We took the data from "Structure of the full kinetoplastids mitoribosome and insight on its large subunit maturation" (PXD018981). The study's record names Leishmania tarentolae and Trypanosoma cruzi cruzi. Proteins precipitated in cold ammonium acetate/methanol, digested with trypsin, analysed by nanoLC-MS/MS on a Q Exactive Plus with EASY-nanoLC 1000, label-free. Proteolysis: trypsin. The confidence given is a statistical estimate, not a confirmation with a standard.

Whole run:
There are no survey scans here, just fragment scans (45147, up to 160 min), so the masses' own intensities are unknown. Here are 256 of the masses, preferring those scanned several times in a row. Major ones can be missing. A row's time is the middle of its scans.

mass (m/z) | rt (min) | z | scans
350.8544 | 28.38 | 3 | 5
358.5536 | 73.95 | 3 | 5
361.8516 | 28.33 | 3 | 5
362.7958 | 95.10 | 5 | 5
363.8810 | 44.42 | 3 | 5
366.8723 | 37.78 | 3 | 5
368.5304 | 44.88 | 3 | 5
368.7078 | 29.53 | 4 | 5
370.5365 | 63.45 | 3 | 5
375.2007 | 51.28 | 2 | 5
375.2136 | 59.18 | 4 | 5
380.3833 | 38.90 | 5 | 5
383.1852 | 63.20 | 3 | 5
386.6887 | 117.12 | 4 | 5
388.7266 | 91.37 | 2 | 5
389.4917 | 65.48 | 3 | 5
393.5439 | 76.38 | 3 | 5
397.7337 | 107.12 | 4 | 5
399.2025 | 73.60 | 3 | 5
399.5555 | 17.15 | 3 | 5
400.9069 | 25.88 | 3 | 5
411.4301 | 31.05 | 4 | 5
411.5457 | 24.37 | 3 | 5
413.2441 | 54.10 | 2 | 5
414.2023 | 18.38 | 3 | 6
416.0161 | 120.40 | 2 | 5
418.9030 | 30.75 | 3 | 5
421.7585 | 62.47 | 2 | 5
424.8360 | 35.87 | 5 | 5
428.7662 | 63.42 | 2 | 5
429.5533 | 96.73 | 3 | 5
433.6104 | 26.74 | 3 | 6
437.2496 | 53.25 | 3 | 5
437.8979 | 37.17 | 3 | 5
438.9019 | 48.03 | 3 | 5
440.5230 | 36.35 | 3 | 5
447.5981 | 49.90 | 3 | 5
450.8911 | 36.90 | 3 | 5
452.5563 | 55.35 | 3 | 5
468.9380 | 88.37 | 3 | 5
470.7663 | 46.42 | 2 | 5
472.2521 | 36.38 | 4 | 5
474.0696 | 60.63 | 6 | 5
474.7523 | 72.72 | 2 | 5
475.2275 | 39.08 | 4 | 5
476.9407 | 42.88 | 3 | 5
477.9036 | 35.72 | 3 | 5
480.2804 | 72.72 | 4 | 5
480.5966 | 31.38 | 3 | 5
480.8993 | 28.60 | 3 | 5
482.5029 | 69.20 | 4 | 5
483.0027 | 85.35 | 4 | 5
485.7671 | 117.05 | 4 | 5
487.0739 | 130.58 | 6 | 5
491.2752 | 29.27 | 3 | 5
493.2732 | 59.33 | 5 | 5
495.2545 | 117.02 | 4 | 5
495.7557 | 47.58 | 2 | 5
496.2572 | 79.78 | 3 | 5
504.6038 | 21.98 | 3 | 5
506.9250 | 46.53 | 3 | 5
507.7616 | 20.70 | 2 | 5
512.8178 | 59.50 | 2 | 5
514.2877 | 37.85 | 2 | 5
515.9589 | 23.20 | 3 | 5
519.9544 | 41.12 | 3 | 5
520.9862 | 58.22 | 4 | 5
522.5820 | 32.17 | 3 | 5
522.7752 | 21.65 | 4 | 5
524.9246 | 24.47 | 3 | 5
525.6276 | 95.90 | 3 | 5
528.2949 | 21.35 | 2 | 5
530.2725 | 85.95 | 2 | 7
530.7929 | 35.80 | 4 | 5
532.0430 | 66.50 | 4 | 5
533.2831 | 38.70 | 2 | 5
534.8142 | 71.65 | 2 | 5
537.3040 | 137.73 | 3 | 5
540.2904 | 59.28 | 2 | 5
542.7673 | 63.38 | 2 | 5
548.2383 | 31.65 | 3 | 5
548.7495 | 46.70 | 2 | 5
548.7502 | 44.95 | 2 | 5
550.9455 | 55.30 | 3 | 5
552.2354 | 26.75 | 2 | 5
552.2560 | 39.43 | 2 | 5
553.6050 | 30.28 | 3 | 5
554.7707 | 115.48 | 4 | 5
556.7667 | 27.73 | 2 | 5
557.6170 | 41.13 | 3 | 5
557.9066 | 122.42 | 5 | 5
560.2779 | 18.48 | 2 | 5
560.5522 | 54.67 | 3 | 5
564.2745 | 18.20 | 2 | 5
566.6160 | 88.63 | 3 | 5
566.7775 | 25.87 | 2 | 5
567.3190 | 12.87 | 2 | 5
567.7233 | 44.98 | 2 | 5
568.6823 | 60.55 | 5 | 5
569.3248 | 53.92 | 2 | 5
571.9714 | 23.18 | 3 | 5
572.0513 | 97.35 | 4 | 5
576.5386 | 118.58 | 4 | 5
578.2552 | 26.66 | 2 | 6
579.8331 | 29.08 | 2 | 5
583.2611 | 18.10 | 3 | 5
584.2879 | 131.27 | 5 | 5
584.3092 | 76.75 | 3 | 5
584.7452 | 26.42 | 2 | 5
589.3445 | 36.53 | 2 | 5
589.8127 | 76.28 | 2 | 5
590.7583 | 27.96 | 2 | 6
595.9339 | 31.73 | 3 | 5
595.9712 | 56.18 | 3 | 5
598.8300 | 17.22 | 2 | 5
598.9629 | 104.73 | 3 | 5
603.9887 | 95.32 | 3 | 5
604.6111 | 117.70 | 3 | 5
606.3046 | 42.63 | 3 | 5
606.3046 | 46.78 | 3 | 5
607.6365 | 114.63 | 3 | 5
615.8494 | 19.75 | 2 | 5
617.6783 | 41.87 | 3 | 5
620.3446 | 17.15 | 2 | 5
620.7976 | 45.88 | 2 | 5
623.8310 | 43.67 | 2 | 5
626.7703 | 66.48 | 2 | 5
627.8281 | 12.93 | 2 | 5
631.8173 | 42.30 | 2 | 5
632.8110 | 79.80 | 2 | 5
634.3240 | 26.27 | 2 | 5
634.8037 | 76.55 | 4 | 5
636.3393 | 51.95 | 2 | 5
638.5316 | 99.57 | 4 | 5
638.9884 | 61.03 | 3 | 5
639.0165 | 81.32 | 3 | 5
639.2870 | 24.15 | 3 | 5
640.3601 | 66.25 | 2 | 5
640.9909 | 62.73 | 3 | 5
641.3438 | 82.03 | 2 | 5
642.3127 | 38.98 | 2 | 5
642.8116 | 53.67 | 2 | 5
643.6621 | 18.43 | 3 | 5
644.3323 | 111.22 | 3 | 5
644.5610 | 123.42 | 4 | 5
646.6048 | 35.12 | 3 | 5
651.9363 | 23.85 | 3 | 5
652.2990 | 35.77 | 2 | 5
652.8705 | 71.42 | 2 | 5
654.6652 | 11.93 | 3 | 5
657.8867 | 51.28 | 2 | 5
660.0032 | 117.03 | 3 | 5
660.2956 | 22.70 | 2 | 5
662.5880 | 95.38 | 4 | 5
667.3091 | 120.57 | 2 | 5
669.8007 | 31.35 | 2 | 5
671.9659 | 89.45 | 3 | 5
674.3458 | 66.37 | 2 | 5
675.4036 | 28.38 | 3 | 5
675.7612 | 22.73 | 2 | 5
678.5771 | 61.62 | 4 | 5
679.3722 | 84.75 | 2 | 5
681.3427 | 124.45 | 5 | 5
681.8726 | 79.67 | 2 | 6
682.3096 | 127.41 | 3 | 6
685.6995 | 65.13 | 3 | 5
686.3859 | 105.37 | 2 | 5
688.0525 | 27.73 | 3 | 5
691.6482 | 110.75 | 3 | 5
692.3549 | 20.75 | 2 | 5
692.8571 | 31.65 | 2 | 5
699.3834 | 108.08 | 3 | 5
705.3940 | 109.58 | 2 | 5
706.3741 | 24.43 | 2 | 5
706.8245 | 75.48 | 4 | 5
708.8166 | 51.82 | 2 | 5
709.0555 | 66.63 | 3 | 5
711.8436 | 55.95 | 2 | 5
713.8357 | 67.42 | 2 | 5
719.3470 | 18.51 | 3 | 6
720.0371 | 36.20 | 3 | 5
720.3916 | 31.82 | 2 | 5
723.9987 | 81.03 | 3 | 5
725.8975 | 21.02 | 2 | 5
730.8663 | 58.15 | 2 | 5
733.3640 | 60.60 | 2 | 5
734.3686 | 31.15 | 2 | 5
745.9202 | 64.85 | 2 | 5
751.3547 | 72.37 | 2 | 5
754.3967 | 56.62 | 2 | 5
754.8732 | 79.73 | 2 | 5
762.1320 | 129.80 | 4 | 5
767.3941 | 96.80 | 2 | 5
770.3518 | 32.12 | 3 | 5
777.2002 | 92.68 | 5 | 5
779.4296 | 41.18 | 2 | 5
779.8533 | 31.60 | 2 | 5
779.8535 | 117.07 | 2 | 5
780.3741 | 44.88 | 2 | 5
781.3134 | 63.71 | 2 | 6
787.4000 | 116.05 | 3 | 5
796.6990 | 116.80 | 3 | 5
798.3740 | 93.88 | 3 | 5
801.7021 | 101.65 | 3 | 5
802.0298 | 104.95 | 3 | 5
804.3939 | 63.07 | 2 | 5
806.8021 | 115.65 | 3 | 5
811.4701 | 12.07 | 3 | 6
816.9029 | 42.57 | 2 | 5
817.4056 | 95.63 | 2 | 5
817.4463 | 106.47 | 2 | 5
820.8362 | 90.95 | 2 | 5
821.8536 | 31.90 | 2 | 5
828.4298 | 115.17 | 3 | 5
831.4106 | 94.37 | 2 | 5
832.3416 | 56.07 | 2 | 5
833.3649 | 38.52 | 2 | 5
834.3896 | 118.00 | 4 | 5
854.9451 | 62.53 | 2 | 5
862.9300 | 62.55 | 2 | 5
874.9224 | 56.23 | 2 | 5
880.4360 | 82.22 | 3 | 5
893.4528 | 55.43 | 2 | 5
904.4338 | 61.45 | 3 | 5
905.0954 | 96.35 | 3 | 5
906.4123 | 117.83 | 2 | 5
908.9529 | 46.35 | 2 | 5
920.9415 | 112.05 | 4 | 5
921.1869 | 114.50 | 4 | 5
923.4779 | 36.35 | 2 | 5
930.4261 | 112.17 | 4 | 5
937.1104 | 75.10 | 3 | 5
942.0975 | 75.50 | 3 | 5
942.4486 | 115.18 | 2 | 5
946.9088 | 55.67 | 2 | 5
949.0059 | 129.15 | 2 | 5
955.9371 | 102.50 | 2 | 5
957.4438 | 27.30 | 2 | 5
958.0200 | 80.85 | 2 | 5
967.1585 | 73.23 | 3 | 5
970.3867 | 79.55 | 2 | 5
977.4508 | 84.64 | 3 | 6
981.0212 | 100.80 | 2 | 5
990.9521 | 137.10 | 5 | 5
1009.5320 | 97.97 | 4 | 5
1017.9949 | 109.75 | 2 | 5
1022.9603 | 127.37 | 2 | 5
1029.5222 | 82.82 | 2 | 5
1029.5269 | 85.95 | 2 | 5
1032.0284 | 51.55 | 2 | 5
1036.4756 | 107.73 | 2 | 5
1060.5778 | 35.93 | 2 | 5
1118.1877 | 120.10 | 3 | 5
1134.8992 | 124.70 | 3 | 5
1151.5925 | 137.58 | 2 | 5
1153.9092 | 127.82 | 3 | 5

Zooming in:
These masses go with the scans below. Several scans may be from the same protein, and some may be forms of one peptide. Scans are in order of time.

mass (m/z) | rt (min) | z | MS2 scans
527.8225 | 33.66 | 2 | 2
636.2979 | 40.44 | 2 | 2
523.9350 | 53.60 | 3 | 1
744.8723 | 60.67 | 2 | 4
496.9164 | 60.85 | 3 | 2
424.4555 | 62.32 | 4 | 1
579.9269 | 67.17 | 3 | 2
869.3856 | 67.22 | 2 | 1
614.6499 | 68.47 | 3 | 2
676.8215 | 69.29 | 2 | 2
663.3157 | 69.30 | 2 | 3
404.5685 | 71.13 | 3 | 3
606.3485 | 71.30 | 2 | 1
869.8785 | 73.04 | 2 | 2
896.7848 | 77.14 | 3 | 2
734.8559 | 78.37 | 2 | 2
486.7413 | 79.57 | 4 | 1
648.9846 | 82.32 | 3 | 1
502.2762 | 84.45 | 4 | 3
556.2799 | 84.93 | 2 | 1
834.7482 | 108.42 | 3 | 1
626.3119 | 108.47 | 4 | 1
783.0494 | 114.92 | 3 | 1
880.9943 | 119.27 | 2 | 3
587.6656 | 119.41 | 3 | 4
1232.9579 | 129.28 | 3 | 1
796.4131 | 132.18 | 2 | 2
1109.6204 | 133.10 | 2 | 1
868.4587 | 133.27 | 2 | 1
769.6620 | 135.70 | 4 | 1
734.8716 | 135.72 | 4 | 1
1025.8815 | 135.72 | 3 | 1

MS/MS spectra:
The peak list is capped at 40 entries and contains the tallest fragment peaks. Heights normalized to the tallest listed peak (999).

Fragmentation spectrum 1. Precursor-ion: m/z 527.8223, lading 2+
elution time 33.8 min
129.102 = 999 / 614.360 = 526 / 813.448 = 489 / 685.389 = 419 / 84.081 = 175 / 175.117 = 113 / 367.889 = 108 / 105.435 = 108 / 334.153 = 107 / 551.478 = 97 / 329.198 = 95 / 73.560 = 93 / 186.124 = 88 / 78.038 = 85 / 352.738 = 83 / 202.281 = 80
Top candidate: KLATQLPQR
Est. probability: 65%
Peaks accounted for: 175.117 (y1), 813.448 (y7), 84.081 (immonium K-NH3)

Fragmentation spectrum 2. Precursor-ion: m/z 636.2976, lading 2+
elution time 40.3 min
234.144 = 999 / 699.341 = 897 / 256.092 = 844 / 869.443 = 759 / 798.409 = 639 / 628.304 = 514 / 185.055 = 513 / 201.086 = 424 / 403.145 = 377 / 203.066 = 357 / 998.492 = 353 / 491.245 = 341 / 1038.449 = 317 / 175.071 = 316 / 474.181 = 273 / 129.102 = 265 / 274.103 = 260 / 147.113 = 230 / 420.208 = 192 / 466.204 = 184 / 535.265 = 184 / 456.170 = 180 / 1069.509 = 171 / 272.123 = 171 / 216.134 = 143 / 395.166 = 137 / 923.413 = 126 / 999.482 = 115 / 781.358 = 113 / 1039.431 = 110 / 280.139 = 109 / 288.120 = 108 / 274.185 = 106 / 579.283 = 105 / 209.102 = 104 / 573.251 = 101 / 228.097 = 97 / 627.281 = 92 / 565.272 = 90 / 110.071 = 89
Top candidate: DSAEAVAHAADSK
Est. probability: 99%
Peaks accounted for: 147.113 (y1), 234.144 (y2), 420.208 (y4), 491.245 (y5), 628.304 (y6), 699.341 (y7), 798.409 (y8), 869.443 (y9), 998.492 (y10), 535.265 (y11^2), 203.066 (b2), 274.103 (b3), 403.145 (b4), 474.181 (b5), 573.251 (b6), 923.413 (b10), 1038.449 (b11), 129.102 (y1-H2O), 216.134 (y2-H2O), 185.055 (b2-H2O), 256.092 (b3-H2O), 456.170 (b5-H2O), 175.071 (a2), 201.086 (int AE), 209.102 (int AH), 272.123 (int AEA), 280.139 (int AHA), 288.120 (int SAE), 395.166 (int HAAD), 110.071 (immonium H)

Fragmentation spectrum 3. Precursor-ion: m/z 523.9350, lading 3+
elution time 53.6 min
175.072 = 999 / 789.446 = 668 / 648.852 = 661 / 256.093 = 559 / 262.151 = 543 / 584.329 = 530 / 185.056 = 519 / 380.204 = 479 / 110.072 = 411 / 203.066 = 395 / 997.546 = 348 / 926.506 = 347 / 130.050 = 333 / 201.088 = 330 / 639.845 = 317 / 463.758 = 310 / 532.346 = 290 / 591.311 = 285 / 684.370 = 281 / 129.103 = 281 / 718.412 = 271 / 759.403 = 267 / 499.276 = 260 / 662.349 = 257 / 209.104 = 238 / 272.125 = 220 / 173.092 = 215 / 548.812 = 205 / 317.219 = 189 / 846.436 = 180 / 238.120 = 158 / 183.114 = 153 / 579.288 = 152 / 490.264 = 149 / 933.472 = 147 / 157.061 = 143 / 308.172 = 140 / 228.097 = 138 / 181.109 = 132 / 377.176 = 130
Against scan 2, this peptide measures about 298.20 Da heavier. Recurring here: scan 2's b2. Moved by the same mass: scan 2's y2 to 532.346 (y5 here), y4 to 718.412 (y7 here), y5 to 789.446 (y8 here), y6 to 926.506 (y9 here), y7 to 997.546 (y10 here).
Top candidate: DSAEAVAHAADSKGLK
Est. probability: 99%
Peaks accounted for: 317.219 (y3), 532.346 (y5), 718.412 (y7), 789.446 (y8), 926.506 (y9), 463.758 (y9^2), 997.546 (y10), 499.276 (y10^2), 548.812 (y11^2), 584.329 (y12^2), 648.852 (y13^2), 684.370 (y14^2), 203.066 (b2), 129.103 (y1-H2O), 639.845 (y13-H2O^2), 185.056 (b2-H2O), 256.093 (b3-H2O), 175.072 (a2), 173.092 (int AE-CO), 181.109 (int AH-CO), 201.088 (int AE), 209.104 (int AH), 272.125 (int AEA), 308.172 (int VAH), 110.072 (immonium H)

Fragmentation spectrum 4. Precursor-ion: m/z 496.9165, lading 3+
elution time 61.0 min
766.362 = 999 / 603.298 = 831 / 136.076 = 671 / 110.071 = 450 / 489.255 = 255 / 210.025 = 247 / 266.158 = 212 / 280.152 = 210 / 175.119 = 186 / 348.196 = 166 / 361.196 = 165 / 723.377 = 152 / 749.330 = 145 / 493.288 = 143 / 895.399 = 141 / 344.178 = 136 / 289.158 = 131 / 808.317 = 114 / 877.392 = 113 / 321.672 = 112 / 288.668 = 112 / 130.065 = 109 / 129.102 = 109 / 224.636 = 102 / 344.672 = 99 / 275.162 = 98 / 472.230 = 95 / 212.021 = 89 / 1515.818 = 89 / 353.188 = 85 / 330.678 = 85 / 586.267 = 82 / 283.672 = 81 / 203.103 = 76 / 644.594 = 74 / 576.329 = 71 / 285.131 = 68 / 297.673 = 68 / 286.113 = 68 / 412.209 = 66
Top candidate: HKLNTEYNQWR
Est. probability: 99%
Peaks accounted for: 175.119 (y1), 361.196 (y2), 489.255 (y3), 603.298 (y4), 766.362 (y5), 895.399 (y6), 266.158 (b2), 493.288 (b4), 297.673 (b5^2), 723.377 (b6), 472.230 (y3-NH3), 586.267 (y4-NH3), 749.330 (y5-NH3), 877.392 (y6-H2O), 576.329 (b5-H2O), 288.668 (b5-H2O^2), 289.158 (b5-NH3^2), 353.188 (b6-H2O^2), 110.071 (immonium H), 136.076 (immonium Y)

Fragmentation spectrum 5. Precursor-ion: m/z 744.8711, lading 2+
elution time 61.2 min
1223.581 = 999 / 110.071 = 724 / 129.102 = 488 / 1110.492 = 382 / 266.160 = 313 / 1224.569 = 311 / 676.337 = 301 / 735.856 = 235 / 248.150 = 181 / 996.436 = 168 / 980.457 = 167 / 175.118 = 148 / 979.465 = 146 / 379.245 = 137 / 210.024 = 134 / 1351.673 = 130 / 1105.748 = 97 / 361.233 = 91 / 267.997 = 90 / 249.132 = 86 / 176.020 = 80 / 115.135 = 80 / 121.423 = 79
Top candidate: HKLNTEYNQWR
Est. probability: 99%
Peaks accounted for: 175.118 (y1), 996.436 (y7), 1110.492 (y8), 1223.581 (y9), 1351.673 (y10), 676.337 (y10^2), 266.160 (b2), 379.245 (b3), 248.150 (b2-H2O), 249.132 (b2-NH3), 361.233 (b3-H2O), 735.856 (precursor-H2O^2), 110.071 (immonium H)

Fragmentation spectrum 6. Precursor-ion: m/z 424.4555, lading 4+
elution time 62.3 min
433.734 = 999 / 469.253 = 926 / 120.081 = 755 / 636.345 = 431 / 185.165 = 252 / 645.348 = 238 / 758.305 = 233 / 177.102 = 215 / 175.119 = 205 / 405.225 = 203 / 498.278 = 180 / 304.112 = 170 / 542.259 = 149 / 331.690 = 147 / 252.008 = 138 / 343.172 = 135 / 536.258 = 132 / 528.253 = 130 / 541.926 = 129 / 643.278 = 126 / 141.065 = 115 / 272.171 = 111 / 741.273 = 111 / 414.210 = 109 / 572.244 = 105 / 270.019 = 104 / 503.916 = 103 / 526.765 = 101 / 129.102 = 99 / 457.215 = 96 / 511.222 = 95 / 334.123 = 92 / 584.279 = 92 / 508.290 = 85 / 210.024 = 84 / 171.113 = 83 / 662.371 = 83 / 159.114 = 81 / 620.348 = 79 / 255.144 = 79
Top candidate: ADRANDDAGFFSRPR
Est. probability: 99%
Peaks accounted for: 175.119 (y1), 272.171 (y2), 662.371 (y5), 331.690 (y5^2), 405.225 (y6^2), 433.734 (y7^2), 469.253 (y8^2), 526.765 (y9^2), 584.279 (y10^2), 541.926 (y14^3), 343.172 (b3), 414.210 (b4), 528.253 (b5), 643.278 (b6), 758.305 (b7), 255.144 (y2-NH3), 498.278 (y4-NH3), 645.348 (y5-NH3), 511.222 (b5-NH3), 741.273 (b7-NH3), 457.215 (int DRAN), 120.081 (immonium F), 542.259 (y14^3 iso1)

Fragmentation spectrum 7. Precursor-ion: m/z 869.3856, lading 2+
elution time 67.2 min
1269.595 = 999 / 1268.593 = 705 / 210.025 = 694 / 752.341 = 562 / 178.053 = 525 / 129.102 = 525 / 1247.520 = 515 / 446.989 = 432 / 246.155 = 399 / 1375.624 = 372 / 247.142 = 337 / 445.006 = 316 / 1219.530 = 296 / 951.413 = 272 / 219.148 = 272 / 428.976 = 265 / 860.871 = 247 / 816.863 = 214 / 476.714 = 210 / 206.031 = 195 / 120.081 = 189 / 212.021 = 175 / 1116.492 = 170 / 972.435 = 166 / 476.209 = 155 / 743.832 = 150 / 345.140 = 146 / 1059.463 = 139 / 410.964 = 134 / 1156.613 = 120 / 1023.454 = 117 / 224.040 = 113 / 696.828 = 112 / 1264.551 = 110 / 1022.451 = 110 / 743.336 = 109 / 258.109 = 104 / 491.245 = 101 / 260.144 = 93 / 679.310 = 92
Top candidate: GYFGRNNYSGMKQES
Est. probability: 99%
Peaks accounted for: 491.245 (y4), 679.310 (y6), 972.435 (b8), 1059.463 (b9), 1116.492 (b10), 1247.520 (b11), 1375.624 (b12), 752.341 (b13^2), 816.863 (b14^2), 345.140 (y3-H2O), 743.336 (b13-H2O^2), 743.832 (b13-NH3^2), 1219.530 (a11), 860.871 (precursor-NH3^2), 120.081 (immonium F)

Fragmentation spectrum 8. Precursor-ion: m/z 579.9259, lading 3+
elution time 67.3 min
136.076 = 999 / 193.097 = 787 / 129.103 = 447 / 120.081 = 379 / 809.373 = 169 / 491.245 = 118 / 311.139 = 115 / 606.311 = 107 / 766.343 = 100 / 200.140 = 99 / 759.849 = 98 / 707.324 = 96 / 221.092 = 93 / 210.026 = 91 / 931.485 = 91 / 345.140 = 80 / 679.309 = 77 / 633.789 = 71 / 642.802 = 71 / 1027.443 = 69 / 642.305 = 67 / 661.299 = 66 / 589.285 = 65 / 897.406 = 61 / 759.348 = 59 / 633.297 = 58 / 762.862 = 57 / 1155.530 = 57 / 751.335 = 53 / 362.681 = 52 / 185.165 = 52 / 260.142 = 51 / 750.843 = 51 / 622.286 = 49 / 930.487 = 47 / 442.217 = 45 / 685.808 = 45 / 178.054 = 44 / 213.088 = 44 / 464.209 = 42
Top candidate: GYFGRNNYSGMKQES
Est. probability: 99%
Peaks accounted for: 491.245 (y4), 622.286 (y5), 679.309 (y6), 766.343 (y7), 685.808 (y12^2), 759.348 (y13^2), 221.092 (b2), 809.373 (b7), 345.140 (y3-H2O), 661.299 (y6-H2O), 750.843 (y13-NH3^2), 193.097 (a2), 260.142 (int MK), 311.139 (int YF), 442.217 (int GRNN), 120.081 (immonium F), 136.076 (immonium Y), 759.849 (y13^2 iso1)

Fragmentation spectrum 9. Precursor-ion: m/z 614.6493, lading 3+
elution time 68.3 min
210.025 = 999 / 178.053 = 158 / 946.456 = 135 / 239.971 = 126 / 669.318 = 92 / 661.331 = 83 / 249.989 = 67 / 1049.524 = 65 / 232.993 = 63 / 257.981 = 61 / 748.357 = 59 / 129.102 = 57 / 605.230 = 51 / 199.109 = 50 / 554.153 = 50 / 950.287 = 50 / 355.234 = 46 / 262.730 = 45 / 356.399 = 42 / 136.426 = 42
Top candidate: unassigned

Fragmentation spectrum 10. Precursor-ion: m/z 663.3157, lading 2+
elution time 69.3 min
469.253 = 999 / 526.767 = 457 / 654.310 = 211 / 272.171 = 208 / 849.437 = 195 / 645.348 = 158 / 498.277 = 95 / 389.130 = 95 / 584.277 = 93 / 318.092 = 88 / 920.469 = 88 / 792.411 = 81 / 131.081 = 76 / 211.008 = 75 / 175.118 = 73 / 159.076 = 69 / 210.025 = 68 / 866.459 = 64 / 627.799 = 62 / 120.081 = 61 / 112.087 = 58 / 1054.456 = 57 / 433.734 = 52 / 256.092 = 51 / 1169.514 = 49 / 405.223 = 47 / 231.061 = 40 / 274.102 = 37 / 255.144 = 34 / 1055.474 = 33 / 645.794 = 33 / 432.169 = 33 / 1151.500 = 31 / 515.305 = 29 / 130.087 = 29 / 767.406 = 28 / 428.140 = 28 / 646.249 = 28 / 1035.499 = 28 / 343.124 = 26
Top candidate: ASDDAGFFSRPR
Est. probability: 99%
Peaks accounted for: 175.118 (y1), 272.171 (y2), 515.305 (y4), 405.223 (y6^2), 866.459 (y7), 433.734 (y7^2), 469.253 (y8^2), 526.767 (y9^2), 584.277 (y10^2), 627.799 (y11^2), 159.076 (b2), 274.102 (b3), 389.130 (b4), 1054.456 (b10), 1151.500 (b11), 255.144 (y2-NH3), 498.277 (y4-NH3), 645.348 (y5-NH3), 792.411 (y6-NH3), 849.437 (y7-NH3), 920.469 (y8-NH3), 1035.499 (y9-NH3), 256.092 (b3-H2O), 646.249 (b7-H2O), 131.081 (a2), 654.310 (precursor-H2O^2), 231.061 (int DD), 318.092 (int SDD), 112.087 (immonium R-NH3), 120.081 (immonium F)

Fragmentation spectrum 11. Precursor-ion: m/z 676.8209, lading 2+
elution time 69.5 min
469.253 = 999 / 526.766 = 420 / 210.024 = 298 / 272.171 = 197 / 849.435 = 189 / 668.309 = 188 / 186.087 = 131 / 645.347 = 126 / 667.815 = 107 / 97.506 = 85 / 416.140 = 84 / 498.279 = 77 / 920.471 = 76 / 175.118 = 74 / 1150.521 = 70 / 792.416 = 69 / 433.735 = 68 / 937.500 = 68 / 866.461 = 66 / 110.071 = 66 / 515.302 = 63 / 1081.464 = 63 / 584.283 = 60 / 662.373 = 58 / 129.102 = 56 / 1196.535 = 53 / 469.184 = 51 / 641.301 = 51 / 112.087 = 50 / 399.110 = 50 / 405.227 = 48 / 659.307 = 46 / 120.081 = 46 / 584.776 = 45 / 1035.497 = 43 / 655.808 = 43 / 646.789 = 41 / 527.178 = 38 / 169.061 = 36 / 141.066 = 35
Against scan 6, this peptide measures about 342.17 Da lighter. Recurring here: scan 6's y1, y2, y5, y6^2, y7^2, y8^2, y9^2 and y10^2. Shifted by that mass: that scan's b5 to 186.087 (b2 here), b7 to 416.140 (b4 here).
Top candidate: ANDDAGFFSRPR
Est. probability: 99%
Peaks accounted for: 175.118 (y1), 272.171 (y2), 515.302 (y4), 662.373 (y5), 405.227 (y6^2), 866.461 (y7), 433.735 (y7^2), 937.500 (y8), 469.253 (y8^2), 526.766 (y9^2), 584.283 (y10^2), 641.301 (y11^2), 186.087 (b2), 416.140 (b4), 1081.464 (b10), 498.279 (y4-NH3), 645.347 (y5-NH3), 792.416 (y6-NH3), 849.435 (y7-NH3), 920.471 (y8-NH3), 1035.497 (y9-NH3), 1150.521 (y10-NH3), 169.061 (b2-NH3), 399.110 (b4-NH3), 667.815 (precursor-H2O^2), 668.309 (precursor-NH3^2), 112.087 (immonium R-NH3), 120.081 (immonium F)

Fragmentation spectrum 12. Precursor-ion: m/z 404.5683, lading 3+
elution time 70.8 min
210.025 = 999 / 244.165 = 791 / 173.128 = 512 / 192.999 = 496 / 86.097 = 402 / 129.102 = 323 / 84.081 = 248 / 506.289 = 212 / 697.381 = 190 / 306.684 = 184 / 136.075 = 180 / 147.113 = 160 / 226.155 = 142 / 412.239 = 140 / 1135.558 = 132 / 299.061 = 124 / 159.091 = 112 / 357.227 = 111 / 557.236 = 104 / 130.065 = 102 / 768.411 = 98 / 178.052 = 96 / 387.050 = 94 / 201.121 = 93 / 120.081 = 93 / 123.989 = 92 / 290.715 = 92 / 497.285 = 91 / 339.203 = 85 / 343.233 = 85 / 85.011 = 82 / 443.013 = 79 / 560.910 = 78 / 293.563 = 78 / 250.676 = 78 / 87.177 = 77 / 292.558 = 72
Top candidate: SLRPWGTAVPK
Est. probability: 99%
Peaks accounted for: 147.113 (y1), 244.165 (y2), 343.233 (y3), 506.289 (y9^2), 201.121 (b2), 357.227 (b3), 697.381 (b6), 129.102 (y1-H2O), 226.155 (y2-H2O), 497.285 (y9-H2O^2), 173.128 (a2), 84.081 (immonium K-NH3), 86.097 (immonium L/I), 159.091 (immonium W)

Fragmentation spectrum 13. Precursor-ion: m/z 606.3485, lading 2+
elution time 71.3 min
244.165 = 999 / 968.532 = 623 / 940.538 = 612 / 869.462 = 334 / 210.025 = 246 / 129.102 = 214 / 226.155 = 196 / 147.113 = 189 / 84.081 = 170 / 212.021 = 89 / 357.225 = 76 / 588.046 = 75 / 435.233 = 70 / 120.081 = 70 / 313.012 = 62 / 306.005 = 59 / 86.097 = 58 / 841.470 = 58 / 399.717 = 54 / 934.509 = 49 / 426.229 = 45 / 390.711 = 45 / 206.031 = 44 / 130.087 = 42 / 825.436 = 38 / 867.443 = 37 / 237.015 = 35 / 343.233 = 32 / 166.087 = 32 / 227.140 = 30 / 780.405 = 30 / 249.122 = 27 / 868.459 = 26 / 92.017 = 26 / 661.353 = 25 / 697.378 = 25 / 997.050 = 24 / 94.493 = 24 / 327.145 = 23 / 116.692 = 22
The same neutral mass as scan 12, in a different charge state. Recurring here: that scan's b3, b6, y1, y2 and y3.
Top candidate: SLRPWGTAVPK
Est. probability: 99%
Peaks accounted for: 147.113 (y1), 244.165 (y2), 343.233 (y3), 357.225 (b3), 697.378 (b6), 399.717 (b7^2), 869.462 (b8), 435.233 (b8^2), 968.532 (b9), 129.102 (y1-H2O), 130.087 (y1-NH3), 226.155 (y2-H2O), 227.140 (y2-NH3), 390.711 (b7-H2O^2), 426.229 (b8-H2O^2), 841.470 (a8), 940.538 (a9), 84.081 (immonium K-NH3), 86.097 (immonium L/I)

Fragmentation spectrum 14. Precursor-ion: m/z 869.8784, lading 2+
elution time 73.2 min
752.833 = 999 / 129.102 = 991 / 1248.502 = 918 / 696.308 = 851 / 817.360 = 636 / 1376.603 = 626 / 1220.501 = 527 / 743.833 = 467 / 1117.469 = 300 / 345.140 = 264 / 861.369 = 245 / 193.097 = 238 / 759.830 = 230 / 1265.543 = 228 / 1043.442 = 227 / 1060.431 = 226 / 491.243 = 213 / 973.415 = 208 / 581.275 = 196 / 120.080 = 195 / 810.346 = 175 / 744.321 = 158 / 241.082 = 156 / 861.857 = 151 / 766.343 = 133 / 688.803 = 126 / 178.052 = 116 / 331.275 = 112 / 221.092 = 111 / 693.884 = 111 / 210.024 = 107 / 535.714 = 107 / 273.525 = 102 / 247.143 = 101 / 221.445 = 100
Compared with scan 7, this peptide measures about 0.99 Da heavier. The peaks in common include that scan's y4. Shifted by that mass: scan 7's b8 to 973.415, b9 to 1060.431, b10 to 1117.469, b11 to 1248.502, b12 to 1376.603.
Top candidate: GYFGRN(deam)NYSGMKQES
Est. probability: 98%
Peaks accounted for: 491.243 (y4), 766.343 (y7), 1043.442 (y9), 759.830 (y13^2), 221.092 (b2), 581.275 (b5), 696.308 (b6), 810.346 (b7), 973.415 (b8), 1060.431 (b9), 1117.469 (b10), 1248.502 (b11), 1376.603 (b12), 688.803 (b12^2), 752.833 (b13^2), 817.360 (b14^2), 345.140 (y3-H2O), 743.833 (b13-H2O^2), 744.321 (b13-NH3^2), 193.097 (a2), 861.369 (precursor-NH3^2), 120.080 (immonium F)

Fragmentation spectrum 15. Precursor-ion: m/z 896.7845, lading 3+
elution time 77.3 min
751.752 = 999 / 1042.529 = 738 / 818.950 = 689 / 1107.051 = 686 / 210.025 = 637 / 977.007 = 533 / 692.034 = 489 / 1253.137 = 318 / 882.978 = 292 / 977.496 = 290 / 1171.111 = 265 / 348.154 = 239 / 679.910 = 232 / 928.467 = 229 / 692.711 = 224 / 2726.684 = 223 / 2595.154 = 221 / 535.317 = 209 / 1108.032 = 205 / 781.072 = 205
Top candidate: SPYKEMGMQPQPNLAPRYEARPK
Est. probability: 90%
Peaks accounted for: 818.950 (y14^2), 882.978 (y15^2), 977.007 (y17^2), 1042.529 (y18^2), 1107.051 (y19^2), 781.072 (y20^3), 348.154 (b3)

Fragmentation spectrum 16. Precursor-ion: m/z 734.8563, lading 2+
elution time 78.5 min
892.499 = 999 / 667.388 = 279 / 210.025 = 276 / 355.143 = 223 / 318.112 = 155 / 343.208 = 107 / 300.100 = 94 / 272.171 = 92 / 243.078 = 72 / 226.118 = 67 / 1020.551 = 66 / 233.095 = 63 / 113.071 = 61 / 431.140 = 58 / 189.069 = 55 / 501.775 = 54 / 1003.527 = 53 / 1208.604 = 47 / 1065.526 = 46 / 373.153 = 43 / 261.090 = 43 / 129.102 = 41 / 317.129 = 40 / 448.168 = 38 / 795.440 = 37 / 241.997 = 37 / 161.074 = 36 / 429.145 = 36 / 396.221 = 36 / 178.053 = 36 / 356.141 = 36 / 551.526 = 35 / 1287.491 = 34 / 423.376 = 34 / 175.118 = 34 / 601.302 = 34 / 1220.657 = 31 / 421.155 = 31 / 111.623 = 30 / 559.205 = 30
Top candidate: EMGMQPQPNLAPR
Est. probability: 99%
Peaks accounted for: 175.118 (y1), 272.171 (y2), 343.208 (y3), 667.388 (y6), 795.440 (y7), 892.499 (y8), 1020.551 (y9), 261.090 (b2), 318.112 (b3), 1003.527 (y9-NH3), 243.078 (b2-H2O), 300.100 (b3-H2O), 431.140 (b4-H2O), 233.095 (a2), 161.074 (int MG-CO), 189.069 (int MG), 226.118 (int QP), 317.129 (int GMQ), 396.221 (int PNLA), 448.168 (int MGMQ)

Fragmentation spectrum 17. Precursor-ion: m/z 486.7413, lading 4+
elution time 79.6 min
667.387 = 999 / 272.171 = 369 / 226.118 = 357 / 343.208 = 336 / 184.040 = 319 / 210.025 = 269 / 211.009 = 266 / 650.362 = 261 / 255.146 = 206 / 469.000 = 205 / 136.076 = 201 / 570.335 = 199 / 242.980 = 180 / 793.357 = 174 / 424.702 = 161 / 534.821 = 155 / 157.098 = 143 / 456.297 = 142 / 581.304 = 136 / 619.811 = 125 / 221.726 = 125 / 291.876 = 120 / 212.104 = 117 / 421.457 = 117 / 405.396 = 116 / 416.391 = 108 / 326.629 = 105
Relative to scan 16, this peptide measures about 475.24 Da heavier. Shared peaks include scan 16's y2, y3 and y6. Shifted by that mass: scan 16's b3 to 793.357 (b7 here).
Top candidate: SPYKEMGMQPQPNLAPR
Est. probability: 90%
Peaks accounted for: 272.171 (y2), 343.208 (y3), 456.297 (y4), 570.335 (y5), 667.387 (y6), 793.357 (b7), 255.146 (y2-NH3), 650.362 (y6-NH3), 157.098 (a2), 212.104 (int PN), 226.118 (int QP), 136.076 (immonium Y)

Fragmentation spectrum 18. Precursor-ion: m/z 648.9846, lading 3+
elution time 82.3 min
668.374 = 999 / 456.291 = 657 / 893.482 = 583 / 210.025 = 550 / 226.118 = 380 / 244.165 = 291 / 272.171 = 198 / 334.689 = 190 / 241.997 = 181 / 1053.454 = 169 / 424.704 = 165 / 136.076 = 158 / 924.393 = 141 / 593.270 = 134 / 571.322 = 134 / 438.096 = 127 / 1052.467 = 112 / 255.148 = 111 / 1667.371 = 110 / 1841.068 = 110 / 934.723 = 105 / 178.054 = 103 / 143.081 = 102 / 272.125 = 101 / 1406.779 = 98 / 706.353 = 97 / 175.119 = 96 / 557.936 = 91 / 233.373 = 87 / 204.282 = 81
Relative to scan 17, the neutral mass is about 1.00 Da heavier. Shared peaks include scan 17's y2 and y4. Moved by the same mass: scan 17's y5 to 571.322, y6 to 668.374.
Top candidate: SPYKEMGMQPQPN(deam)LAPR
Est. probability: 90%
Peaks accounted for: 175.119 (y1), 272.171 (y2), 456.291 (y4), 571.322 (y5), 668.374 (y6), 334.689 (y6^2), 893.482 (y8), 924.393 (b8), 1052.467 (b9), 255.148 (y2-NH3), 226.118 (int QP), 136.076 (immonium Y)

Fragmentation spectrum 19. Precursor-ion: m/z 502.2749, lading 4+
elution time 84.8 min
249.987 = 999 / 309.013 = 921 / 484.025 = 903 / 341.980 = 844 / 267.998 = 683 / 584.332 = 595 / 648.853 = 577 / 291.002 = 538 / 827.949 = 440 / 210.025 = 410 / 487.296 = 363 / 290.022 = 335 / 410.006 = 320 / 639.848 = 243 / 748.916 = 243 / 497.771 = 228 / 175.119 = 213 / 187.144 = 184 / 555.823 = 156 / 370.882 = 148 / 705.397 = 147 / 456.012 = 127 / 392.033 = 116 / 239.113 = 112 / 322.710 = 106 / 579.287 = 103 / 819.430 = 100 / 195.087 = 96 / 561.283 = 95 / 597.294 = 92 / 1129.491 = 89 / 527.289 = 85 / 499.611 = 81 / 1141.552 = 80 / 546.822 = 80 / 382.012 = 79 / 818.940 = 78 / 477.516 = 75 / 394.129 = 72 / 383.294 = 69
Top candidate: HTLGTSLEGHSLETVIRR
Est. probability: 99%
Peaks accounted for: 175.119 (y1), 322.710 (y5^2), 487.296 (y8^2), 555.823 (y9^2), 370.882 (y9^3), 584.332 (y10^2), 648.853 (y11^2), 705.397 (y12^2), 748.916 (y13^2), 499.611 (y13^3), 827.949 (y15^2), 239.113 (b2), 597.294 (b6), 546.822 (y9-H2O^2), 639.848 (y11-H2O^2), 818.940 (y15-H2O^2), 819.430 (y15-NH3^2), 579.287 (b6-H2O), 497.771 (precursor-H2O^4)

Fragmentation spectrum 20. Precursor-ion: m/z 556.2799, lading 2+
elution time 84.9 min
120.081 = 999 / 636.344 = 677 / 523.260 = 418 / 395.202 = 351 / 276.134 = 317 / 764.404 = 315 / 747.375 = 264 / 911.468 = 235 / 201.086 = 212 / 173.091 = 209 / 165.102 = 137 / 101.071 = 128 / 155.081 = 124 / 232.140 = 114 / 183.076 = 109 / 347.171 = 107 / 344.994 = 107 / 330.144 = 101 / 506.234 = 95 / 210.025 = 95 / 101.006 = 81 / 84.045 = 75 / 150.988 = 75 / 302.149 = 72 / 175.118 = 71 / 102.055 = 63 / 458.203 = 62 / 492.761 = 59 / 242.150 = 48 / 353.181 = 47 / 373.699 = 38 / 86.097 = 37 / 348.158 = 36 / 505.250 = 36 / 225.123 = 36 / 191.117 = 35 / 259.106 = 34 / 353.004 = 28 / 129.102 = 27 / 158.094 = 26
Top candidate: EAFQLQYGR
Est. probability: 99%
Peaks accounted for: 175.118 (y1), 232.140 (y2), 395.202 (y3), 523.260 (y4), 636.344 (y5), 764.404 (y6), 911.468 (y7), 201.086 (b2), 348.158 (b3), 158.094 (y1-NH3), 505.250 (y4-H2O), 506.234 (y4-NH3), 747.375 (y6-NH3), 183.076 (b2-H2O), 330.144 (b3-H2O), 458.203 (b4-H2O), 102.055 (a1), 173.091 (a2), 242.150 (int QL), 276.134 (int FQ), 347.171 (int AFQ), 84.045 (immonium E-H2O), 86.097 (immonium L/I), 101.071 (immonium Q), 120.081 (immonium F)

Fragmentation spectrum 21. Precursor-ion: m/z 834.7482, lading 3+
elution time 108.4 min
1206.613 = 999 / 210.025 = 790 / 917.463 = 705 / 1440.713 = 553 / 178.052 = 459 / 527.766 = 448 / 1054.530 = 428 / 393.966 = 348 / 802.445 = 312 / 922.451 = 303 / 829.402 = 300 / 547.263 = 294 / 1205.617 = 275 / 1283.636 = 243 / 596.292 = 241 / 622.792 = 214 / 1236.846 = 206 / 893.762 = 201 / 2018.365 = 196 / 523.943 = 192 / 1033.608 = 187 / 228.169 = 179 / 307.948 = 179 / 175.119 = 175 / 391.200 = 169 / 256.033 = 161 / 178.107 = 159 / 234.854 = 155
Top candidate: RQFDVQYNIFHHDAVETLNR
Est. probability: 90%
Peaks accounted for: 175.119 (y1), 802.445 (y7), 917.463 (y8), 1054.530 (y9), 527.766 (y9^2), 596.292 (y10^2), 547.263 (b4), 391.200 (int VQY)

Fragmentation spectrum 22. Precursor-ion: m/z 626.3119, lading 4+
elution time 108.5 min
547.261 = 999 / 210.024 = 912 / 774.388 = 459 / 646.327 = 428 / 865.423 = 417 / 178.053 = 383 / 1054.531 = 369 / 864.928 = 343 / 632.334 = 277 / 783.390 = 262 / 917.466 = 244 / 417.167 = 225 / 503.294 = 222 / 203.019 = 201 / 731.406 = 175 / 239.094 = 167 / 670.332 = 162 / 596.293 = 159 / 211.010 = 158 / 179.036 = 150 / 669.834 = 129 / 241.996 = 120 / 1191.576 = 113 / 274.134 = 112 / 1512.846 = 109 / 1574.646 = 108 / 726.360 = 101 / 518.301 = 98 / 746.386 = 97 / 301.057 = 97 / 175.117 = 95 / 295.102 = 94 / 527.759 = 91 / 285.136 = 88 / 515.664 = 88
The same neutral mass as scan 21, in a different charge state and at about the same time. Shared peaks include that scan's b4, y1, y8, y9, y9^2 and y10^2.
Top candidate: RQFDVQYNIFHHDAVETLNR
Est. probability: 99%
Peaks accounted for: 175.117 (y1), 503.294 (y4), 632.334 (y5), 731.406 (y6), 917.466 (y8), 1054.531 (y9), 527.759 (y9^2), 1191.576 (y10), 596.293 (y10^2), 669.834 (y11^2), 726.360 (y12^2), 783.390 (y13^2), 864.928 (y14^2), 547.261 (b4), 274.134 (b4^2), 646.327 (b5), 774.388 (b6), 285.136 (int FH), 670.332 (y11^2 iso1), 865.423 (y14^2 iso1)

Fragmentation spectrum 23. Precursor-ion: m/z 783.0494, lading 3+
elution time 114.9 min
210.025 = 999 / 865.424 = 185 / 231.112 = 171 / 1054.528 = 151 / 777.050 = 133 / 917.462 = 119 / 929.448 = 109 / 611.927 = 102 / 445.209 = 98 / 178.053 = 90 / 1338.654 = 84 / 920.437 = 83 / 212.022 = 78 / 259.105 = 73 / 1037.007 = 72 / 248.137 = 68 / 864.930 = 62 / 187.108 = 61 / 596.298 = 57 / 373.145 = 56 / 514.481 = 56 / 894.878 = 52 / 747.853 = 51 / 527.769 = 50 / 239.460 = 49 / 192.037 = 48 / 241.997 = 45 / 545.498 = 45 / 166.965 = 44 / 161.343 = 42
Top candidate: QFDVQYNIFHHDAVETLNR selected as M+1
Est. probability: 85%
Peaks accounted for: 917.462 (y8), 1054.528 (y9), 527.769 (y9^2), 596.298 (y10^2), 1338.654 (y11), 864.930 (y14^2), 920.437 (y15-NH3^2), 259.105 (b2-NH3), 373.145 (b3-H2O), 248.137 (a2), 777.050 (precursor-NH3^3)

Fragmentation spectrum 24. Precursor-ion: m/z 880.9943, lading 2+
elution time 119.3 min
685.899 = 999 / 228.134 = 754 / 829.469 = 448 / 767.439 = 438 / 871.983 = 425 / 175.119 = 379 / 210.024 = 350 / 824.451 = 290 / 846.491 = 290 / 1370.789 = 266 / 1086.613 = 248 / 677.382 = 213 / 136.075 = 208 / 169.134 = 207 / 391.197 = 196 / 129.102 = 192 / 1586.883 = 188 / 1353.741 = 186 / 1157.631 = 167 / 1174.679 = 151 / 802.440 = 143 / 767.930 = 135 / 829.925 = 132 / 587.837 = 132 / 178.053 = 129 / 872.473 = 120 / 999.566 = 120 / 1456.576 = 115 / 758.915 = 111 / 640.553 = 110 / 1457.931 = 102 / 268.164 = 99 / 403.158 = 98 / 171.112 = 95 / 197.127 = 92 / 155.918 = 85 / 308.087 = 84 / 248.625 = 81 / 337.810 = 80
Top candidate: LNYPVASGIPAFISRR
Est. probability: 90%
Peaks accounted for: 175.119 (y1), 846.491 (y7), 1174.679 (y11), 587.837 (y11^2), 1370.789 (y13), 685.899 (y13^2), 824.451 (y15^2), 228.134 (b2), 391.197 (b3), 829.469 (y7-NH3), 999.566 (y9-NH3), 1086.613 (y10-NH3), 1157.631 (y11-NH3), 677.382 (y13-NH3^2), 758.915 (y14-NH3^2), 871.983 (precursor-H2O^2), 872.473 (precursor-NH3^2), 169.134 (int PV-CO), 171.112 (int VA), 197.127 (int PV), 268.164 (int PVA), 136.075 (immonium Y)

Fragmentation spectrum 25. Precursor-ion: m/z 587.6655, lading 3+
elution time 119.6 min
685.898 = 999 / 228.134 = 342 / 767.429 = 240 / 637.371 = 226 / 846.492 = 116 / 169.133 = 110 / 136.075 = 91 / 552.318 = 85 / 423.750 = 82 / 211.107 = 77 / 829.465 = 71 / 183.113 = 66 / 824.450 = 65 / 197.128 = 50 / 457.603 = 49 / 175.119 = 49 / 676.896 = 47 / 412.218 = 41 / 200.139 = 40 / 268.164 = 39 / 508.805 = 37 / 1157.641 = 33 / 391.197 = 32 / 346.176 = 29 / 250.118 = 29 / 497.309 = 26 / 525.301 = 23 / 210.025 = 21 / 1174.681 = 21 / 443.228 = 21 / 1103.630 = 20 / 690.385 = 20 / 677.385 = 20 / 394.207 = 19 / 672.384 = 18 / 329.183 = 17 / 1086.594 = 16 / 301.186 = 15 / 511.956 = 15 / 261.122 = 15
The same neutral mass as scan 24, at another charge and at about the same time. The peaks in common include that scan's b2, b3, y1, y7, y13^2 and y15^2.
Top candidate: LNYPVASGIPAFISRR
Est. probability: 99%
Peaks accounted for: 175.119 (y1), 846.492 (y7), 423.750 (y7^2), 508.805 (y9^2), 1103.630 (y10), 552.318 (y10^2), 637.371 (y12^2), 685.898 (y13^2), 457.603 (y13^3), 767.429 (y14^2), 511.956 (y14^3), 824.450 (y15^2), 228.134 (b2), 391.197 (b3), 829.465 (y7-NH3), 1086.594 (y10-NH3), 1157.641 (y11-NH3), 676.896 (y13-H2O^2), 677.385 (y13-NH3^2), 211.107 (b2-NH3), 200.139 (a2), 169.133 (int PV-CO), 197.128 (int PV), 261.122 (int YP), 268.164 (int PVA), 329.183 (int ASGI), 412.218 (int PVASG), 525.301 (int PVASGI), 672.384 (int PAFISR), 136.075 (immonium Y)

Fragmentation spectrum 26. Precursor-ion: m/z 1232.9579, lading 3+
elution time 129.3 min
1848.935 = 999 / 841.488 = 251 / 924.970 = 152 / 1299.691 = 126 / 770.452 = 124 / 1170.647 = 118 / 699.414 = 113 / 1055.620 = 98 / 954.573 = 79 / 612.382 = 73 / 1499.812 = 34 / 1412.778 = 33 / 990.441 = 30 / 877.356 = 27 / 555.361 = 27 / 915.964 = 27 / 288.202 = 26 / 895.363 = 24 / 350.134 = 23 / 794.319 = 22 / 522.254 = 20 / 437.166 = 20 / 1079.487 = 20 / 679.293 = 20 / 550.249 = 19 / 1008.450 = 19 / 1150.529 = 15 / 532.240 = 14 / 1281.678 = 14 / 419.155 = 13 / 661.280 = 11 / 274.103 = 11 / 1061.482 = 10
Top candidate: no peptide assigned

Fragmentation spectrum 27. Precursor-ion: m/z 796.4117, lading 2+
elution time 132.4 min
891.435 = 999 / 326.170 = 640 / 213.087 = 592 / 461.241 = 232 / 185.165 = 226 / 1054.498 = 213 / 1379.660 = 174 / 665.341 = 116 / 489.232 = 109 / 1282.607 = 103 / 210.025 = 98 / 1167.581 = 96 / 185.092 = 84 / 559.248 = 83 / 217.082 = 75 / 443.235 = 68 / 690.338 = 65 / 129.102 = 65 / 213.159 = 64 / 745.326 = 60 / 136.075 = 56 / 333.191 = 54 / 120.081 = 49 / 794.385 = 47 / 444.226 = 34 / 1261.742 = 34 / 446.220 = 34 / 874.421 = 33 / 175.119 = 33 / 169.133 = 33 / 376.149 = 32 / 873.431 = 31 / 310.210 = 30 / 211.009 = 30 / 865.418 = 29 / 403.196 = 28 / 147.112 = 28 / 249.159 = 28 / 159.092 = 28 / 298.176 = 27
Top candidate: IVPDLYPEGFQWK
Est. probability: 99%
Peaks accounted for: 147.112 (y1), 333.191 (y2), 665.341 (y5), 794.385 (y6), 891.435 (y7), 446.220 (y7^2), 1054.498 (y8), 1167.581 (y9), 1282.607 (y10), 1379.660 (y11), 690.338 (y11^2), 213.159 (b2), 310.210 (b3), 129.102 (y1-H2O), 444.226 (y3-NH3), 873.431 (y7-H2O), 185.165 (a2), 185.092 (int PD-CO), 213.087 (int PD), 326.170 (int PDL), 489.232 (int PDLY), 559.248 (int PEGFQ), 745.326 (int PEGFQW), 120.081 (immonium F), 136.075 (immonium Y), 159.092 (immonium W)

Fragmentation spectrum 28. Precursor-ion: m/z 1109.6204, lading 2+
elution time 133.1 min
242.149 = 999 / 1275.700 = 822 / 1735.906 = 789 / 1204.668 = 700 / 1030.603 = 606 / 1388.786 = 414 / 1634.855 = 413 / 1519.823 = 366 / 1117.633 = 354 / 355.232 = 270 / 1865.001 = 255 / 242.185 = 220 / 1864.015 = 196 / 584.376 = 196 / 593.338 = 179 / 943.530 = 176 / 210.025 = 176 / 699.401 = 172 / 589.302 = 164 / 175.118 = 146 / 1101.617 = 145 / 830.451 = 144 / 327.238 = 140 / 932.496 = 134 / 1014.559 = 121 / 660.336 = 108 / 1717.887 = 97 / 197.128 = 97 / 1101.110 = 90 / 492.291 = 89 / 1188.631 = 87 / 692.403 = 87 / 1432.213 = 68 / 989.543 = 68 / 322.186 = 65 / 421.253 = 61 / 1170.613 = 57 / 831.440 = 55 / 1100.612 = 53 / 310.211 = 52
Top candidate: GALLKTDMLASSPQLVTAVFR
Est. probability: 99%
Peaks accounted for: 175.118 (y1), 322.186 (y2), 421.253 (y3), 492.291 (y4), 593.338 (y5), 692.403 (y6), 1030.603 (y9), 1117.633 (y10), 1204.668 (y11), 1275.700 (y12), 1388.786 (y13), 1519.823 (y14), 1634.855 (y15), 1735.906 (y16), 1864.015 (y17), 932.496 (y17^2), 242.149 (b3), 355.232 (b4), 584.376 (b6), 699.401 (b7), 830.451 (b8), 943.530 (b9), 1014.559 (b10), 1188.631 (b12), 1717.887 (y16-H2O), 1170.613 (b12-H2O), 327.238 (a4), 1100.612 (precursor-H2O^2), 1101.110 (precursor-NH3^2), 242.185 (int LK), 1101.617 (precursor-NH3^2 iso1)

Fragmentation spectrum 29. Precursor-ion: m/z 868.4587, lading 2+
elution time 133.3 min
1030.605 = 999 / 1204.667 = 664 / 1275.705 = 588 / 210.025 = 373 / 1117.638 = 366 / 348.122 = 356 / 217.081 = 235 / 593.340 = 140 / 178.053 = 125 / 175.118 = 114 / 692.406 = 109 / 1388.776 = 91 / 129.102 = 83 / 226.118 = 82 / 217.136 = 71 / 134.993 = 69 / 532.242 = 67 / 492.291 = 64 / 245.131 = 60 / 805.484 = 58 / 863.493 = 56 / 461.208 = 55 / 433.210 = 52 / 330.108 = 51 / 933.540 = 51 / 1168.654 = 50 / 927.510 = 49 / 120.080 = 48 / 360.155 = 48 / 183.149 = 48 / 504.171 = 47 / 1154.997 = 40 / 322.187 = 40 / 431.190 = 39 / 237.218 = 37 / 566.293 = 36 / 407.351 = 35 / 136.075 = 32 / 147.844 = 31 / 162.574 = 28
Relative to scan 28, the neutral mass is about 482.32 Da lighter. Shared peaks include scan 28's y4, y5, y6, y9, y10, y11, y12 and y13. Shifted by that mass: scan 28's b7 to 217.081 (b2 here), b8 to 348.122 (b3 here), b9 to 461.208 (b4 here), b10 to 532.242 (b5 here).
Top candidate: TDMLASSPQLVTAVFR
Est. probability: 99%
Peaks accounted for: 175.118 (y1), 322.187 (y2), 492.291 (y4), 593.340 (y5), 692.406 (y6), 805.484 (y7), 933.540 (y8), 1030.605 (y9), 1117.638 (y10), 1204.667 (y11), 1275.705 (y12), 1388.776 (y13), 217.081 (b2), 348.122 (b3), 461.208 (b4), 532.242 (b5), 330.108 (b3-H2O), 433.210 (a4), 217.136 (int ML-CO), 226.118 (int PQ), 245.131 (int ML), 360.155 (int DML), 120.080 (immonium F)

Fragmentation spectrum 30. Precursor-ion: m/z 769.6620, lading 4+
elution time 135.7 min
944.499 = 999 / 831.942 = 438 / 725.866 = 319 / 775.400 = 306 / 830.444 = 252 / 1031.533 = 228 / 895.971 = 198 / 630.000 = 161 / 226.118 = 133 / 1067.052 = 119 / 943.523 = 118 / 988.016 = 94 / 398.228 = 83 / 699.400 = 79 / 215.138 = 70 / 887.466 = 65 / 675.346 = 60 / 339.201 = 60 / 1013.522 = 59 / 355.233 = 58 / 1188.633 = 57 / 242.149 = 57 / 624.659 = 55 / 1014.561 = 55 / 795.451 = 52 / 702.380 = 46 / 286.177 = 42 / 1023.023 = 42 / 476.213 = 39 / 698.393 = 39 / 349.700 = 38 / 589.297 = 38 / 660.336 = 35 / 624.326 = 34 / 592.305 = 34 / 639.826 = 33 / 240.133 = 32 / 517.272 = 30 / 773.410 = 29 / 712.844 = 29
Compared with scan 28, the neutral mass is about 857.39 Da heavier. Recurring here: that scan's b3, b4, b7, b8, b9, b10 and b12.
Top candidate: GALLKTDMLASSPQLVTAVFRETEAAAER
Est. probability: 99%
Peaks accounted for: 517.272 (y5), 639.826 (y11^2), 675.346 (y12^2), 725.866 (y13^2), 775.400 (y14^2), 831.942 (y15^2), 895.971 (y16^2), 944.499 (y17^2), 630.000 (y17^3), 988.016 (y18^2), 1031.533 (y19^2), 1067.052 (y20^2), 242.149 (b3), 355.233 (b4), 699.400 (b7), 830.444 (b8), 943.523 (b9), 1014.561 (b10), 1188.633 (b12), 887.466 (y16-NH3^2), 1023.023 (y19-NH3^2), 226.118 (int PQ), 339.201 (int PQL), 476.213 (int KTDM)

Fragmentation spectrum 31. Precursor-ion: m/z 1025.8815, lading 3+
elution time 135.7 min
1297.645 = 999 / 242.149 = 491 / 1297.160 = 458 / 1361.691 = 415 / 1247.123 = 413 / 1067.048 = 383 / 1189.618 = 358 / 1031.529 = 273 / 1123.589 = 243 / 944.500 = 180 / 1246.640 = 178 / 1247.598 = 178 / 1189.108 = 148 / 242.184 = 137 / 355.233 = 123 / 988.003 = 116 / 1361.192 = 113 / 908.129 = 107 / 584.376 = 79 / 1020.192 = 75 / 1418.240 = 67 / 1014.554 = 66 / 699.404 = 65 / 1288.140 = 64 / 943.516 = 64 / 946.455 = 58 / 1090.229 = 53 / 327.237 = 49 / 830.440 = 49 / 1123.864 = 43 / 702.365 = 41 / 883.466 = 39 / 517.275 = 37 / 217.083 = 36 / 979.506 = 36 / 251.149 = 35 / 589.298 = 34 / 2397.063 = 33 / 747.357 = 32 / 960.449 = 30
Same neutral mass as scan 30, in a different charge state and at about the same time. Shared peaks include that scan's b8, b9, b10, y5, y17^2, y18^2, y19^2 and y20^2.
Top candidate: GALLKTDMLASSPQLVTAVFRETEAAAER
Est. probability: 90%
Peaks accounted for: 517.275 (y5), 747.357 (y7), 944.500 (y17^2), 988.003 (y18^2), 1031.529 (y19^2), 1067.048 (y20^2), 1123.589 (y21^2), 1189.108 (y22^2), 1246.640 (y23^2), 1297.160 (y24^2), 1361.192 (y25^2), 242.149 (b3), 355.233 (b4), 584.376 (b6), 699.404 (b7), 830.440 (b8), 943.516 (b9), 1014.554 (b10), 979.506 (y18-NH3^2), 1288.140 (y24-H2O^2), 327.237 (a4), 1020.192 (precursor-NH3^3), 217.083 (int TD), 242.184 (int LK), 1189.618 (y22^2 iso1)

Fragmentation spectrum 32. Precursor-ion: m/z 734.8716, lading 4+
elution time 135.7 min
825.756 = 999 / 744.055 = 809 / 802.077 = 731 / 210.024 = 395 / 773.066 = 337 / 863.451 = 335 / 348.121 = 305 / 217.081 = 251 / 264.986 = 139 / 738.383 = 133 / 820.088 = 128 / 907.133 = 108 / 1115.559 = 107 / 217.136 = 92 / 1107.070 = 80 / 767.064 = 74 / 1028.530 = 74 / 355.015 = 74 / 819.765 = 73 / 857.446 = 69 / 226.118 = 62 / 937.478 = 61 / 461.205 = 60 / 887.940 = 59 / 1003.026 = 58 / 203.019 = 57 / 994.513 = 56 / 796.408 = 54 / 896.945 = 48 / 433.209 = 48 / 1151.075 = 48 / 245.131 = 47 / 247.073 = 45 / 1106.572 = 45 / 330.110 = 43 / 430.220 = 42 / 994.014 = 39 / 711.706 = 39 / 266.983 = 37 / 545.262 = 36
Top candidate: TDMLASSPQLVTAVFRETEAAAERADR selected as M+1
Est. probability: 90%
Peaks accounted for: 430.220 (y8^2), 545.262 (y10^2), 896.945 (y16^2), 1003.026 (y18^2), 711.706 (y19^3), 744.055 (y20^3), 773.066 (y21^3), 802.077 (y22^3), 825.756 (y23^3), 863.451 (y24^3), 907.133 (y25^3), 217.081 (b2), 348.121 (b3), 461.205 (b4), 887.940 (y16-H2O^2), 937.478 (y17-H2O^2), 994.014 (y18-H2O^2), 994.513 (y18-NH3^2), 1106.572 (y20-H2O^2), 1107.070 (y20-NH3^2), 330.110 (b3-H2O), 433.209 (a4), 217.136 (int ML-CO), 226.118 (int PQ), 245.131 (int ML), 247.073 (int DM)

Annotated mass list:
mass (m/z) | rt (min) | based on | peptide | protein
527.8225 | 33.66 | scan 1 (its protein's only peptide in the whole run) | KLATQLPQR (uncertain) | Putative SLACS retrotransposable element (A0A2V2UT89), if the peptide is right (rests on one peptide)
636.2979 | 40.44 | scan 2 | DSAEAVAHAADSK | Uncharacterized protein (A0A640KW77)
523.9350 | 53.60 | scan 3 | DSAEAVAHAADSKGLK | Uncharacterized protein (A0A640KW77)
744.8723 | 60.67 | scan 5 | HKLNTEYNQWR | Uncharacterized protein (A0A640KW77)
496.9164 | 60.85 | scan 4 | HKLNTEYNQWR | Uncharacterized protein (A0A640KW77)
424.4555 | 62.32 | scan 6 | ADRANDDAGFFSRPR | Manganese/iron superoxide dismutase C-terminal domain-containing protein (A0A7J6YJI5)
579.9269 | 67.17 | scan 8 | GYFGRNNYSGMKQES | Ubiquitin-like domain-containing protein (A0A2V2VP30)
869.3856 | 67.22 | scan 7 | GYFGRNNYSGMKQES | Ubiquitin-like domain-containing protein (A0A2V2VP30)
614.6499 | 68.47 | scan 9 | unassigned | -
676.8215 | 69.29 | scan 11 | ANDDAGFFSRPR | Manganese/iron superoxide dismutase C-terminal domain-containing protein (A0A7J6YJI5)
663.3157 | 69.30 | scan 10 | ASDDAGFFSRPR | a variant or close relative of Manganese/iron superoxide dismutase C-terminal domain-containing protein (A0A7J6YJI5)
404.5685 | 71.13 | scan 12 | SLRPWGTAVPK | Manganese/iron superoxide dismutase C-terminal domain-containing protein (A0A7J6YJI5)
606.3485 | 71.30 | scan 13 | SLRPWGTAVPK | Manganese/iron superoxide dismutase C-terminal domain-containing protein (A0A7J6YJI5)
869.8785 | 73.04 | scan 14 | GYFGRN(deam)NYSGMKQES | Ubiquitin-like domain-containing protein (A0A2V2VP30)
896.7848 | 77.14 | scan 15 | SPYKEMGMQPQPNLAPRYEARPK | Ubiquitin-like domain-containing protein (A0A2V2VP30)
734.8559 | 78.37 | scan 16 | EMGMQPQPNLAPR | Ubiquitin-like domain-containing protein (A0A2V2VP30)
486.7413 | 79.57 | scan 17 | SPYKEMGMQPQPNLAPR | Ubiquitin-like domain-containing protein (A0A2V2VP30)
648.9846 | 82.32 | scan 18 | SPYKEMGMQPQPN(deam)LAPR | Ubiquitin-like domain-containing protein (A0A2V2VP30)
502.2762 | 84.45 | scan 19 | HTLGTSLEGHSLETVIRR | Manganese/iron superoxide dismutase C-terminal domain-containing protein (A0A7J6YJI5)
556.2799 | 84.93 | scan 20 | EAFQLQYGR | Manganese/iron superoxide dismutase C-terminal domain-containing protein (A0A7J6YJI5)
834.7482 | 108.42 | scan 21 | RQFDVQYNIFHHDAVETLNR | Manganese/iron superoxide dismutase C-terminal domain-containing protein (A0A7J6YJI5)
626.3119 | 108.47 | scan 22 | RQFDVQYNIFHHDAVETLNR | Manganese/iron superoxide dismutase C-terminal domain-containing protein (A0A7J6YJI5)
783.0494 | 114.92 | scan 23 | QFDVQYNIFHHDAVETLNR selected as M+1 | Manganese/iron superoxide dismutase C-terminal domain-containing protein (A0A7J6YJI5)
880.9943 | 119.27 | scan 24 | LNYPVASGIPAFISRR | Manganese/iron superoxide dismutase C-terminal domain-containing protein (A0A7J6YJI5)
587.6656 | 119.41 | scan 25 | LNYPVASGIPAFISRR | Manganese/iron superoxide dismutase C-terminal domain-containing protein (A0A7J6YJI5)
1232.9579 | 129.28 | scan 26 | unassigned | -
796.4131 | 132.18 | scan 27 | IVPDLYPEGFQWK | Uncharacterized protein (A0A640KW77)
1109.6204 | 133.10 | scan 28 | GALLKTDMLASSPQLVTAVFR | Manganese/iron superoxide dismutase C-terminal domain-containing protein (A0A7J6YJI5)
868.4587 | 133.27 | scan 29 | TDMLASSPQLVTAVFR | Manganese/iron superoxide dismutase C-terminal domain-containing protein (A0A7J6YJI5)
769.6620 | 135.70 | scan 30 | GALLKTDMLASSPQLVTAVFRETEAAAER | Manganese/iron superoxide dismutase C-terminal domain-containing protein (A0A7J6YJI5)
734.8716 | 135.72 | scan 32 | TDMLASSPQLVTAVFRETEAAAERADR selected as M+1 | Manganese/iron superoxide dismutase C-terminal domain-containing protein (A0A7J6YJI5)
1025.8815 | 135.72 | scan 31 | GALLKTDMLASSPQLVTAVFRETEAAAER | Manganese/iron superoxide dismutase C-terminal domain-containing protein (A0A7J6YJI5)

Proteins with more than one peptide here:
- Scans 2, 3, 4, 5 and 27: 4 peptides of Uncharacterized protein (LtaPh_3618400, A0A640KW77, Leishmania tarentolae). These scans cover residues 66-81 and 95-118 of its 431 residues.
- Scans 6, 10, 11, 12, 13, 19, 20, 21, 22, 23, 24, 25, 28, 29, 30, 31 and 32: 13 peptides of Manganese/iron superoxide dismutase C-terminal domain-containing protein (ECC02_000047, A0A7J6YJI5, Trypanosoma cruzi) or of its close relatives.
- Scans 7, 8, 14, 15, 16, 17 and 18: 4 peptides of Ubiquitin-like domain-containing protein (C3747_261g35, A0A2V2VP30, Trypanosoma cruzi). These scans cover residues 200-237 of its 237 residues.